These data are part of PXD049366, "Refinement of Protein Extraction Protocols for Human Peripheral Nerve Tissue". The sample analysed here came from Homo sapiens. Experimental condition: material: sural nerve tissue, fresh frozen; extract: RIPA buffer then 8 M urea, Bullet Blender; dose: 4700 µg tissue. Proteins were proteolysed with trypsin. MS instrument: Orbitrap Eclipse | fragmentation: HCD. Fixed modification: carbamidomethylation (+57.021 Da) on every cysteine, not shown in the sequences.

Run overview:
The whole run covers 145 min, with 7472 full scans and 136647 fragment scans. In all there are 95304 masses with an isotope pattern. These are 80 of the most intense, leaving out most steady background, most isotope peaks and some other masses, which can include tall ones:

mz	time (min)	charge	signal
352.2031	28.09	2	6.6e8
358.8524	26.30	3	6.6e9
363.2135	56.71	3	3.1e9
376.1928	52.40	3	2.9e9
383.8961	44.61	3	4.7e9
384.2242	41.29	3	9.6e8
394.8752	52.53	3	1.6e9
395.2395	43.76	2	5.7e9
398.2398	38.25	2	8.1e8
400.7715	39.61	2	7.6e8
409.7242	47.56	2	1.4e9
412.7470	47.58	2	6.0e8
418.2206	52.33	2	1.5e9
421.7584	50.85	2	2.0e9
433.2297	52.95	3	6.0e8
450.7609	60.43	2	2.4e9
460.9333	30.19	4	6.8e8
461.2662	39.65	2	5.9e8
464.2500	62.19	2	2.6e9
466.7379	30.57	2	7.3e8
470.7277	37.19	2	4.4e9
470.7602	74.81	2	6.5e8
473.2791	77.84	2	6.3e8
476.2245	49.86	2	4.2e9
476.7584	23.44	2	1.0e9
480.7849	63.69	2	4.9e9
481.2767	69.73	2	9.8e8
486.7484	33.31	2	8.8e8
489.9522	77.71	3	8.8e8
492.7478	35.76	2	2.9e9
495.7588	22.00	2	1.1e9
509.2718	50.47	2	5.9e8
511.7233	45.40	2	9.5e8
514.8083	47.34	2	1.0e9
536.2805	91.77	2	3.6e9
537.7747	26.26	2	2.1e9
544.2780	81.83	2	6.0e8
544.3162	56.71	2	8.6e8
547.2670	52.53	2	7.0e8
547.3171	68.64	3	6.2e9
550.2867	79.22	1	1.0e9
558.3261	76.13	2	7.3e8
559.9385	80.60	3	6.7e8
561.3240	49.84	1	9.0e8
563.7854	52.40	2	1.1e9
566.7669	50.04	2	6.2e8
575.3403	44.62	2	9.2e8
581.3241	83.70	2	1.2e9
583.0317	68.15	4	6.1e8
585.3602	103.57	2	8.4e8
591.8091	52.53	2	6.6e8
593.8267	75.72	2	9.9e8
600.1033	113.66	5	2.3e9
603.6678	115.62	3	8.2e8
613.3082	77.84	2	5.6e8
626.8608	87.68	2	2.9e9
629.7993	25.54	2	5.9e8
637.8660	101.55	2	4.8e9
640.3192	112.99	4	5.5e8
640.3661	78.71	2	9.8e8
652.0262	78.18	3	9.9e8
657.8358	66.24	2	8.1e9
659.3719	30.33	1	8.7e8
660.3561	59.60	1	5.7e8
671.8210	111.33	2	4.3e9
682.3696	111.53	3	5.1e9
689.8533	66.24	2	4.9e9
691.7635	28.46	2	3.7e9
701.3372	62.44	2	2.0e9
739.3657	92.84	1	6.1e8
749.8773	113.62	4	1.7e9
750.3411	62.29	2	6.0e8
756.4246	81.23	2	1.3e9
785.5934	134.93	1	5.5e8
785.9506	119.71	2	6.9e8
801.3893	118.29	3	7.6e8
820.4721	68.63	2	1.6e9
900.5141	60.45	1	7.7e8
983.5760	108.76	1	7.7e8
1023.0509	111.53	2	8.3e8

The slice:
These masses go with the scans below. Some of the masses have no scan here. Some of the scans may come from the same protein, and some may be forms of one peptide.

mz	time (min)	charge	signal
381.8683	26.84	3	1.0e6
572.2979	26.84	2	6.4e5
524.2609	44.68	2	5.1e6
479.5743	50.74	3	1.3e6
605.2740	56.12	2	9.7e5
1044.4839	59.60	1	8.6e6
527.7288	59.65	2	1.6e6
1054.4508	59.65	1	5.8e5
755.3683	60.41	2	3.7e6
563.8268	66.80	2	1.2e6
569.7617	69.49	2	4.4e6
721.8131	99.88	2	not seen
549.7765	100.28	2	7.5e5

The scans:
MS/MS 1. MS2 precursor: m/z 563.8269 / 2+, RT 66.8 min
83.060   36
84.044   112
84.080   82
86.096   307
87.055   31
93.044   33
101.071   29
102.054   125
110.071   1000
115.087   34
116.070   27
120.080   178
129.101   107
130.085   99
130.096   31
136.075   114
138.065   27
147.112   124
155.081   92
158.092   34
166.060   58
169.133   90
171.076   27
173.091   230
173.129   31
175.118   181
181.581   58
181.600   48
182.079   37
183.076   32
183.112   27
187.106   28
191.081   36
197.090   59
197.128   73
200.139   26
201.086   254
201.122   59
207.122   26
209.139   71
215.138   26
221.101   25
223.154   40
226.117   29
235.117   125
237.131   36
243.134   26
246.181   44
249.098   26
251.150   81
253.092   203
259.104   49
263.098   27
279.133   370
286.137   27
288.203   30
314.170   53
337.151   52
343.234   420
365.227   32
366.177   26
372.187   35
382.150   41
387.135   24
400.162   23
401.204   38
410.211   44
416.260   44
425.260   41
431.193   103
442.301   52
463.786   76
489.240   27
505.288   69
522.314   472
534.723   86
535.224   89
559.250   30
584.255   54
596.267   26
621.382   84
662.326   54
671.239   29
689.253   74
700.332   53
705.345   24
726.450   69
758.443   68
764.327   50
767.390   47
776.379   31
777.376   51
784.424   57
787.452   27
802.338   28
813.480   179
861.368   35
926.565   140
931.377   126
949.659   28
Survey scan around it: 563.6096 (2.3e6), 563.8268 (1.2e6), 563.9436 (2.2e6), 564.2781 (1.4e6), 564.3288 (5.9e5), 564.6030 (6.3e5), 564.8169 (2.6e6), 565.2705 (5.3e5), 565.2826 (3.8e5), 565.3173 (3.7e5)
Top candidate: AELSGNLVPVK
Posterior probability: 0.99
Source protein: Ankyrin-1 (ANK1, P16157)
Annotated peaks:
| m/z | ion |
|---|---|
| 147.112 | y1 |
| 246.181 | y2 |
| 343.234 | y3 |
| 442.301 | y4 |
| 726.450 | y7 |
| 813.480 | y8 |
| 926.565 | y9 |
| 463.786 | y9++ |
| 201.086 | b2 |
| 314.170 | b3 |
| 401.204 | b4 |
| 784.424 | b8 |
| 129.101 | y1-H2O |
| 130.085 | y1-NH3 |
| 183.076 | b2-H2O |
| 767.390 | b8-NH3 |
| 173.091 | a2 |
| 259.104 | internal SGN |
| 372.187 | internal LSGN |
| 84.044 | imm E-H2O |
| 84.080 | imm K-NH3 |
| 86.096 | imm L/I |
| 87.055 | imm N |
| 102.054 | imm E |

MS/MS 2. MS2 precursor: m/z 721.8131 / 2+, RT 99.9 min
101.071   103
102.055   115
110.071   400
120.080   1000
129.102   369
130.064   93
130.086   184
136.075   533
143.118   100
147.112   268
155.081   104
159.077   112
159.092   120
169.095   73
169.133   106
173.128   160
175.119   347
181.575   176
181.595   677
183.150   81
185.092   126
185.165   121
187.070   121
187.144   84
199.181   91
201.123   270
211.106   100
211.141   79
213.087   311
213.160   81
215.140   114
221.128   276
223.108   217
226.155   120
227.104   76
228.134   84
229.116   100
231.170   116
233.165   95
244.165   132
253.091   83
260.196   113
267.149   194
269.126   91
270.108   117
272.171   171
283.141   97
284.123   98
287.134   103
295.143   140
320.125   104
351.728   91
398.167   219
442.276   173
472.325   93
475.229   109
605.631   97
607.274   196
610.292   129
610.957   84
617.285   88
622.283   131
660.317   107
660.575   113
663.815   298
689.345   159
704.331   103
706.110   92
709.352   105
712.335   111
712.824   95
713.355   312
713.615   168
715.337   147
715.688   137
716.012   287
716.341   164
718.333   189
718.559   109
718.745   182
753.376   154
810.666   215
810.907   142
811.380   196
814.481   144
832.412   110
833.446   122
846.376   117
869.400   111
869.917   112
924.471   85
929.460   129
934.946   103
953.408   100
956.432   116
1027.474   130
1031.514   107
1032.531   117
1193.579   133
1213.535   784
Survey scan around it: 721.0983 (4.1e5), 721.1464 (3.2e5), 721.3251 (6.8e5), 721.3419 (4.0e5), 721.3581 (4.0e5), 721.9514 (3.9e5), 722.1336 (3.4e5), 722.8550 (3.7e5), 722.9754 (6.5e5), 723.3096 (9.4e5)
Top candidate: unassigned

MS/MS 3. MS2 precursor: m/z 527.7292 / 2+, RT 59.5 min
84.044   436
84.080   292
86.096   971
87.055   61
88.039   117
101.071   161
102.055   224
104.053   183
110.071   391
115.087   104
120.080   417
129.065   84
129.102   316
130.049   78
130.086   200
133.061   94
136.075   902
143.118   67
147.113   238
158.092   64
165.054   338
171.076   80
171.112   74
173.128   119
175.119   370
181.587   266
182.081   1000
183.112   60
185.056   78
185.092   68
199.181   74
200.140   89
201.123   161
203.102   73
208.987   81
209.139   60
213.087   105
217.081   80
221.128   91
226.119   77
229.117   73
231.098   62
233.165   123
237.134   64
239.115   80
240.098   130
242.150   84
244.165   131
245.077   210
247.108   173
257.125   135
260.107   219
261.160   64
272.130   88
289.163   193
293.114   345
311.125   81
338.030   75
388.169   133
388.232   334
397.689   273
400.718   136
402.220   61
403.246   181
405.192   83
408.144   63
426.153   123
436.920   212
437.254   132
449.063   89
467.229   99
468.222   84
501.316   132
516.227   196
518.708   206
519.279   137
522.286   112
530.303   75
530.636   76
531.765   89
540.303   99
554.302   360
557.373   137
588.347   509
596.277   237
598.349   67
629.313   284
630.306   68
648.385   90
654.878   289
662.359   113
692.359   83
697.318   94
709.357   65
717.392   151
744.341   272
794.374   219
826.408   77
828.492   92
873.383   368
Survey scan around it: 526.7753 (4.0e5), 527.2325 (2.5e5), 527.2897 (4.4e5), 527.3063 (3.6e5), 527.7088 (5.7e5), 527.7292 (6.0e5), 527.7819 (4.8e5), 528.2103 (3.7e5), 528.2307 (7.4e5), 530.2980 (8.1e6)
Top candidate: MQQQLDEY
Posterior probability: 0.98
Source protein: Prelamin-A/C (LMNA, P02545)
Annotated peaks:
| m/z | ion |
|---|---|
| 182.081 | y1 |
| 311.125 | y2 |
| 426.153 | y3 |
| 260.107 | b2 |
| 388.169 | b3 |
| 516.227 | b4 |
| 629.313 | b5 |
| 744.341 | b6 |
| 873.383 | b7 |
| 293.114 | y2-H2O |
| 408.144 | y3-H2O |
| 84.044 | imm E-H2O |
| 86.096 | imm L/I |
| 88.039 | imm D |
| 101.071 | imm Q |
| 102.055 | imm E |
| 104.053 | imm M |
| 136.075 | imm Y |

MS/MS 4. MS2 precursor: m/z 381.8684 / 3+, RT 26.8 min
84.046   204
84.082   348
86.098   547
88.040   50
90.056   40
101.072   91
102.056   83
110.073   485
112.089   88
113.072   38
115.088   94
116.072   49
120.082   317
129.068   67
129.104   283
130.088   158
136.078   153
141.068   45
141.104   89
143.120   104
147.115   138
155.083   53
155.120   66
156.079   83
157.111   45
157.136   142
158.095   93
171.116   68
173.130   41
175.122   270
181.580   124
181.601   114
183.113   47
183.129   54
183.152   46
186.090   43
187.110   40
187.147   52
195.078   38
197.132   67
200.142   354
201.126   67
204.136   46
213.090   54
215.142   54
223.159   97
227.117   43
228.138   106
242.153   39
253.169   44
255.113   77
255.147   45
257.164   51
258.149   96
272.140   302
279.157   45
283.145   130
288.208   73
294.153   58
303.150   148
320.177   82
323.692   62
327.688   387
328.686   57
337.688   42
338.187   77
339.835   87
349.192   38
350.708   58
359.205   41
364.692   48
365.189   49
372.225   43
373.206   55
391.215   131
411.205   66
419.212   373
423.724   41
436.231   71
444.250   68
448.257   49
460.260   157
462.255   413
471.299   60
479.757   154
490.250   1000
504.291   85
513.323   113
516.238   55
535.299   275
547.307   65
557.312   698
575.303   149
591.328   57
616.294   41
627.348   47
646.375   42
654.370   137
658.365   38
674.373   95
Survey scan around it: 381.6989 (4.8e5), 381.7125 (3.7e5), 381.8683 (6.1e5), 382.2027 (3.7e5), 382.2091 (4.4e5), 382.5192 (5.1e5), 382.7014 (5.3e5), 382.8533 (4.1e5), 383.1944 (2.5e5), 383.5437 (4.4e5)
Top candidate: RDFAPPGQQK
Posterior probability: 0.99
Source protein: Voltage-gated monoatomic cation channel TMEM109 (TMEM109, Q9BVC6)
Annotated peaks:
| m/z | ion |
|---|---|
| 147.115 | y1 |
| 460.260 | y4 |
| 557.312 | y5 |
| 279.157 | y5++ |
| 654.370 | y6 |
| 327.688 | y6++ |
| 272.140 | b2 |
| 419.212 | b3 |
| 490.250 | b4 |
| 294.153 | b5++ |
| 129.104 | y1-H2O |
| 130.088 | y1-NH3 |
| 257.164 | y2-H2O |
| 258.149 | y2-NH3 |
| 255.113 | b2-NH3 |
| 391.215 | a3 |
| 462.255 | a4 |
| 283.145 | internal PGQ |
| 411.205 | internal PGQQ |
| 84.046 | imm Q-NH3 |
| 84.082 | imm K-NH3 |
| 88.040 | imm D |
| 101.072 | imm Q |
| 112.089 | imm R-NH3 |
| 120.082 | imm F |

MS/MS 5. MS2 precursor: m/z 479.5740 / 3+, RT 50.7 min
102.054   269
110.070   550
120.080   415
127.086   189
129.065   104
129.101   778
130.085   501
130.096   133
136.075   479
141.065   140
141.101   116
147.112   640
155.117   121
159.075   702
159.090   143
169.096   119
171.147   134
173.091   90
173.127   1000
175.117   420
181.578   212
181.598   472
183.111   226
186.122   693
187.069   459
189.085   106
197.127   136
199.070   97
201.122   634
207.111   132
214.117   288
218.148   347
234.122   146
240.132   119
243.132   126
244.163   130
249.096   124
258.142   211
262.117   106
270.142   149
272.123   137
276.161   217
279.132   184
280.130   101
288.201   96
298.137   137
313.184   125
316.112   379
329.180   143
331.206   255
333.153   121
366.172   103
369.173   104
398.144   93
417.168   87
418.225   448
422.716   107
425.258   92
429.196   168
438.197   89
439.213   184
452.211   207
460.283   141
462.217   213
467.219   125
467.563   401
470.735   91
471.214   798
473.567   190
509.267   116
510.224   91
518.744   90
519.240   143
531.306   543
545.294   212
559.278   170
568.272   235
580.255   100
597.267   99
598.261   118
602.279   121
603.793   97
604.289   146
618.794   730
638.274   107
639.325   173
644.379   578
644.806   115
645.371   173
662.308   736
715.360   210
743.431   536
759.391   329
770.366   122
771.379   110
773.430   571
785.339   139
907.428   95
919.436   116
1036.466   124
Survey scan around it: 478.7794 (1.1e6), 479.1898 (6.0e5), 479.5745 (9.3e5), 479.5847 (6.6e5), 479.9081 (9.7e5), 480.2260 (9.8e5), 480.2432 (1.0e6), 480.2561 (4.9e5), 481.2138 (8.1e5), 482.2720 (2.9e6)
Top candidate: LSTVEHMTVYEK
Posterior probability: 0.99
Source protein: Glycerophosphocholine cholinephosphodiesterase ENPP6 (ENPP6, Q6UWR7)
Annotated peaks:
| m/z | ion |
|---|---|
| 147.112 | y1 |
| 439.213 | y3 |
| 639.325 | y5 |
| 770.366 | y6 |
| 907.428 | y7 |
| 1036.466 | y8 |
| 518.744 | y8++ |
| 568.272 | y9++ |
| 618.794 | y10++ |
| 662.308 | y11++ |
| 201.122 | b2 |
| 129.101 | y1-H2O |
| 130.085 | y1-NH3 |
| 258.142 | y2-H2O |
| 510.224 | y8-NH3++ |
| 183.111 | b2-H2O |
| 173.127 | a2 |
| 473.567 | precursor-H2O+++ |
| 366.172 | internal VEH |
| 398.144 | internal EHM |
| 467.219 | internal TVEH |
| 102.054 | imm E |
| 110.070 | imm H |
| 136.075 | imm Y |

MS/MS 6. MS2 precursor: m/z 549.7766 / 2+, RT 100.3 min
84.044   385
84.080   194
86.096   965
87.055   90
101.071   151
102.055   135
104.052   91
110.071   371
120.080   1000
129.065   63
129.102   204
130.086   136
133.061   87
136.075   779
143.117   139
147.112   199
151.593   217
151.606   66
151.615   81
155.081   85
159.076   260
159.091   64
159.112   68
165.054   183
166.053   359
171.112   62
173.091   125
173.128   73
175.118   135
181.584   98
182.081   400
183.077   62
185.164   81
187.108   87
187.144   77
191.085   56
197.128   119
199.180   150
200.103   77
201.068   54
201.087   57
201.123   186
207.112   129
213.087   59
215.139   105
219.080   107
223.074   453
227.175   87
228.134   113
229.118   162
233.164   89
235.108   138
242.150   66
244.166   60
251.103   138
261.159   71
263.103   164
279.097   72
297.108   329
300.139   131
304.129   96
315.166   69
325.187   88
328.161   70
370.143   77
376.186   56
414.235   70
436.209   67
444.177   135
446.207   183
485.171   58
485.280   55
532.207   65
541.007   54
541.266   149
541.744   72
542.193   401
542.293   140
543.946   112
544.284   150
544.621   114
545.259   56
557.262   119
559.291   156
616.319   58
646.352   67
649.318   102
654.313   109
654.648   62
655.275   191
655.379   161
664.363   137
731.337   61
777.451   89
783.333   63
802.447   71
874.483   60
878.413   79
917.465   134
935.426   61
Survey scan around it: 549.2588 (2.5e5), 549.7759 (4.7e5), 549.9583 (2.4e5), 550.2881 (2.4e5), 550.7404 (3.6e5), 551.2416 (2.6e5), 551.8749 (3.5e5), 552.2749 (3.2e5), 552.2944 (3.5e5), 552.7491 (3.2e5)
Top candidate: LTQAQIFDY
Posterior probability: 0.99
Source protein: Purine nucleoside phosphorylase (PNP, P00491)
Annotated peaks:
| m/z | ion |
|---|---|
| 182.081 | y1 |
| 297.108 | y2 |
| 444.177 | y3 |
| 557.262 | y4 |
| 215.139 | b2 |
| 414.235 | b4 |
| 542.293 | b5 |
| 655.379 | b6 |
| 802.447 | b7 |
| 917.465 | b8 |
| 279.097 | y2-H2O |
| 197.128 | b2-H2O |
| 325.187 | b3-H2O |
| 187.144 | a2 |
| 541.266 | precursor-NH3++ |
| 328.161 | internal QAQ |
| 376.186 | internal IFD |
| 84.044 | imm Q-NH3 |
| 86.096 | imm L/I |
| 101.071 | imm Q |
| 120.080 | imm F |
| 136.075 | imm Y |

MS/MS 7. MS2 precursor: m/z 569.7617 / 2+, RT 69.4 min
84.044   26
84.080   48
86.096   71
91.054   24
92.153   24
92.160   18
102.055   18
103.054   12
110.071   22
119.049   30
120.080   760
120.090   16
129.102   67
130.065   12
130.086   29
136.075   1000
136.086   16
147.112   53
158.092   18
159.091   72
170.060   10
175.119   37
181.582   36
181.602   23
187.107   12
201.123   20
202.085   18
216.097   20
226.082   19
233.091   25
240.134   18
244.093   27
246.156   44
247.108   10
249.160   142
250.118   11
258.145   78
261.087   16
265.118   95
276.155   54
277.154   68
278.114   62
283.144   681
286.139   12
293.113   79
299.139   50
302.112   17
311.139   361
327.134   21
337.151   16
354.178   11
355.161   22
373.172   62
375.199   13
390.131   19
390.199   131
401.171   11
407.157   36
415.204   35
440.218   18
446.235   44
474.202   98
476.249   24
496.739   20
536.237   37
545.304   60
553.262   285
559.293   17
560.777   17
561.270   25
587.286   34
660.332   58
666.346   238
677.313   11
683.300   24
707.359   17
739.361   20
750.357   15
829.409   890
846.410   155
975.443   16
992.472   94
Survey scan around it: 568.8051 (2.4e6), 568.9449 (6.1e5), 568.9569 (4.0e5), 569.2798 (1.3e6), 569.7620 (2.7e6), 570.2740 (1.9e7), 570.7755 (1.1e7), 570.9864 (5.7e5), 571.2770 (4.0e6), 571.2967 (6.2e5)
Top candidate: YEWDVAEAR
Posterior probability: 0.99
Source protein: Elongation factor 2 (EEF2, P13639)
Annotated peaks:
| m/z | ion |
|---|---|
| 175.119 | y1 |
| 246.156 | y2 |
| 375.199 | y3 |
| 446.235 | y4 |
| 545.304 | y5 |
| 660.332 | y6 |
| 846.410 | y7 |
| 975.443 | y8 |
| 293.113 | b2 |
| 158.092 | y1-NH3 |
| 265.118 | a2 |
| 286.139 | internal DVA |
| 84.044 | imm E-H2O |
| 102.055 | imm E |
| 136.075 | imm Y |
| 159.091 | imm W |
Probably co-isolated: FYYIYNEK (2+, m/z 570.27): y1 147.112, y2 276.155, b2 311.139, y3 390.199, b3 474.202, y4 553.262, b4 587.286, y5 666.346, y6 829.409, y7 992.472

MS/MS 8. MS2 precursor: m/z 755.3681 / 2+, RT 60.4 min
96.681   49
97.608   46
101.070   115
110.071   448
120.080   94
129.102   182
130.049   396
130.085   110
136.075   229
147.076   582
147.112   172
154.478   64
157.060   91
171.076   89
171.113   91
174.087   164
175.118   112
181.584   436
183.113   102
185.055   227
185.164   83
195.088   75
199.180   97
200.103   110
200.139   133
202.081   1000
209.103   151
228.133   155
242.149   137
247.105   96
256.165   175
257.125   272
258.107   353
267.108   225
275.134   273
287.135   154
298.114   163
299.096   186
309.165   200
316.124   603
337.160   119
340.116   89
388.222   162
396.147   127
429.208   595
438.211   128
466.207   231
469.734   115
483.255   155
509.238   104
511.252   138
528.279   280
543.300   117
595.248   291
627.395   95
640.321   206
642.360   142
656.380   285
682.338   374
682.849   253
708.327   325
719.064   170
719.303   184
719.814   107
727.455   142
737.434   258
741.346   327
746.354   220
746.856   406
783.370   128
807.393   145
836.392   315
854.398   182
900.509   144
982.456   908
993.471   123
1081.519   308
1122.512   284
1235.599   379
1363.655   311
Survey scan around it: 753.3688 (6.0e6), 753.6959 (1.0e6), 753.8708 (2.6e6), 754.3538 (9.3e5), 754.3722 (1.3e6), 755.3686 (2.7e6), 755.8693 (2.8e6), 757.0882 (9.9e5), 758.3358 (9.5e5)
Top candidate: NSNLVGAAHEELQQ
Posterior probability: 0.99
Source protein: Prelamin-A/C (LMNA, P02545)
Annotated peaks:
| m/z | ion |
|---|---|
| 147.076 | y1 |
| 275.134 | y2 |
| 388.222 | y3 |
| 854.398 | y7 |
| 982.456 | y9 |
| 1081.519 | y10 |
| 202.081 | b2 |
| 316.124 | b3 |
| 429.208 | b4 |
| 528.279 | b5 |
| 993.471 | b10 |
| 1122.512 | b11 |
| 1235.599 | b12 |
| 1363.655 | b13 |
| 682.338 | b13++ |
| 130.049 | y1-NH3 |
| 257.125 | y2-H2O |
| 258.107 | y2-NH3 |
| 836.392 | y7-H2O |
| 185.055 | b2-NH3 |
| 298.114 | b3-H2O |
| 299.096 | b3-NH3 |
| 511.252 | b5-NH3 |
| 174.087 | a2 |
| 746.354 | precursor-H2O++ |
| 746.856 | precursor-NH3++ |
| 200.103 | internal GAA |
| 200.139 | internal NL-CO |
| 209.103 | internal AH |
| 228.133 | internal NL |
| 242.149 | internal LQ |
| 267.108 | internal HE |
| 337.160 | internal GAAH |
| 396.147 | internal HEE |
| 101.070 | imm Q |
| 110.071 | imm H |

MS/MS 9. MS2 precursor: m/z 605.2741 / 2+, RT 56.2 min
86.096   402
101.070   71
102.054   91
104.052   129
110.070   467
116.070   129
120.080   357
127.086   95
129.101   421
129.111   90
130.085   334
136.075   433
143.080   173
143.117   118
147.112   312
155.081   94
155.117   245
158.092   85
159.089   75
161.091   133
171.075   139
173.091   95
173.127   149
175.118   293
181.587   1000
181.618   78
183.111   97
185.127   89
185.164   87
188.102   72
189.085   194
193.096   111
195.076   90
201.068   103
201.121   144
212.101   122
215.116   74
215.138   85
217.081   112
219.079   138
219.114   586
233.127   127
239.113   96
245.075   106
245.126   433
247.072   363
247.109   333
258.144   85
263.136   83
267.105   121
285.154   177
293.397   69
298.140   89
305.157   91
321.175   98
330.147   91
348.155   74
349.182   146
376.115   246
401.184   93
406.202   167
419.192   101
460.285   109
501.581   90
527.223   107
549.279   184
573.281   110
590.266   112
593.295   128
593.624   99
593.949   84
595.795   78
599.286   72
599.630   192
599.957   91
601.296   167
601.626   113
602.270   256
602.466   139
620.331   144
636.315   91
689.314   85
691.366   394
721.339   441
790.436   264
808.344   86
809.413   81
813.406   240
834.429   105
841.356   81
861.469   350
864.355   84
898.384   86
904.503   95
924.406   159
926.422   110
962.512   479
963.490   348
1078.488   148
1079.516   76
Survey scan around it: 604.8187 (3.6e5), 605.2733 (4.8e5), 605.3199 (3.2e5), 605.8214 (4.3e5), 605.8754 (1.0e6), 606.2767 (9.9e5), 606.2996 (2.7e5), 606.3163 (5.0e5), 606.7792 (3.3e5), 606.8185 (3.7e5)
Top candidate: MDEIDSIGSSR
Posterior probability: 0.99
Source protein: 26S proteasome regulatory subunit 8 (PSMC5, P62195)
Annotated peaks:
| m/z | ion |
|---|---|
| 175.118 | y1 |
| 349.182 | y3 |
| 406.202 | y4 |
| 721.339 | y7 |
| 834.429 | y8 |
| 1078.488 | y10 |
| 247.072 | b2 |
| 376.115 | b3 |
| 158.092 | y1-NH3 |
| 245.126 | y2-NH3 |
| 219.079 | a2 |
| 86.096 | imm L/I |
| 102.054 | imm E |
| 104.052 | imm M |
| 129.111 | imm R |

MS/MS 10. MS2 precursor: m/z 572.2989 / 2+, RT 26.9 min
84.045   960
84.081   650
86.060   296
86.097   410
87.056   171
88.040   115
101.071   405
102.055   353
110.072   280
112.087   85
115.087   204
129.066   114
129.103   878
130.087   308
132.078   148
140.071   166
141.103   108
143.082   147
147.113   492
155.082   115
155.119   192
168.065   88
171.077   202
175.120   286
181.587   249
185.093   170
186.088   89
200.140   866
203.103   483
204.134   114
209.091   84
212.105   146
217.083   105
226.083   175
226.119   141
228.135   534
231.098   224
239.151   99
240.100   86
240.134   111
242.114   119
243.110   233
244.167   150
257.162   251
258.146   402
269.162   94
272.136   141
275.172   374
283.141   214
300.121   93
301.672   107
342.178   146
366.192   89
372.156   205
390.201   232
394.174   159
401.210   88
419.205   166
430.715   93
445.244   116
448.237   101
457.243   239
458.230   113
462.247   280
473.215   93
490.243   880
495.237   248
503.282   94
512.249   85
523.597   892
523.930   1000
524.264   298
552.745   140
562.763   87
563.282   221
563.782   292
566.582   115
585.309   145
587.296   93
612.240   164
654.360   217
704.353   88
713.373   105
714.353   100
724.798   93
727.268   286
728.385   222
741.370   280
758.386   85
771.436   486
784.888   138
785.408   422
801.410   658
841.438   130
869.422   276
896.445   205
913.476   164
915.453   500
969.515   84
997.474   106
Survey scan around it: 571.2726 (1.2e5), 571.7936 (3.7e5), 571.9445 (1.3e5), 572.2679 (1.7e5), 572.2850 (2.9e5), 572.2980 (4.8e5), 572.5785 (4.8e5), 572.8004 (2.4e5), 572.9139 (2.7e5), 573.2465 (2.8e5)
The same neutral mass as scan 4, in a different charge state and at about the same time. Recurring here: that scan's b2, b3, b4, y1 and y6.
Top candidate: RDFAPPGQQK
Posterior probability: 0.99
Source protein: Voltage-gated monoatomic cation channel TMEM109 (TMEM109, Q9BVC6)
Annotated peaks:
| m/z | ion |
|---|---|
| 147.113 | y1 |
| 275.172 | y2 |
| 654.360 | y6 |
| 272.136 | b2 |
| 419.205 | b3 |
| 490.243 | b4 |
| 587.296 | b5 |
| 741.370 | b7 |
| 869.422 | b8 |
| 129.103 | y1-H2O |
| 130.087 | y1-NH3 |
| 257.162 | y2-H2O |
| 258.146 | y2-NH3 |
| 473.215 | b4-NH3 |
| 462.247 | a4 |
| 713.373 | a7 |
| 841.438 | a8 |
| 563.782 | precursor-NH3++ |
| 84.045 | imm Q-NH3 |
| 84.081 | imm K-NH3 |
| 88.040 | imm D |
| 101.071 | imm Q |
| 112.087 | imm R-NH3 |

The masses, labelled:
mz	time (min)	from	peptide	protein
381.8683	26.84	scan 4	RDFAPPGQQK	TMEM109
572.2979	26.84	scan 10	RDFAPPGQQK	TMEM109
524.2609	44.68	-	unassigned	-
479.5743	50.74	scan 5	LSTVEHMTVYEK	ENPP6
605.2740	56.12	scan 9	MDEIDSIGSSR	PSMC5
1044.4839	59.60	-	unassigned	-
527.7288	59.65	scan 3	MQQQLDEY	LMNA
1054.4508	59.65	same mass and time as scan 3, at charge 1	MQQQLDEY	LMNA
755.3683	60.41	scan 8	NSNLVGAAHEELQQ	LMNA
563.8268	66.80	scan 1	AELSGNLVPVK	ANK1
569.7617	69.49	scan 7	YEWDVAEAR	EEF2
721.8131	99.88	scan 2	unassigned	-
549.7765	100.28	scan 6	LTQAQIFDY	PNP

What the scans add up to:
- Scans 3 and 8: 2 peptides of Prelamin-A/C (LMNA, P02545). These scans cover residues 281-294 and 352-359 of its 664 residues.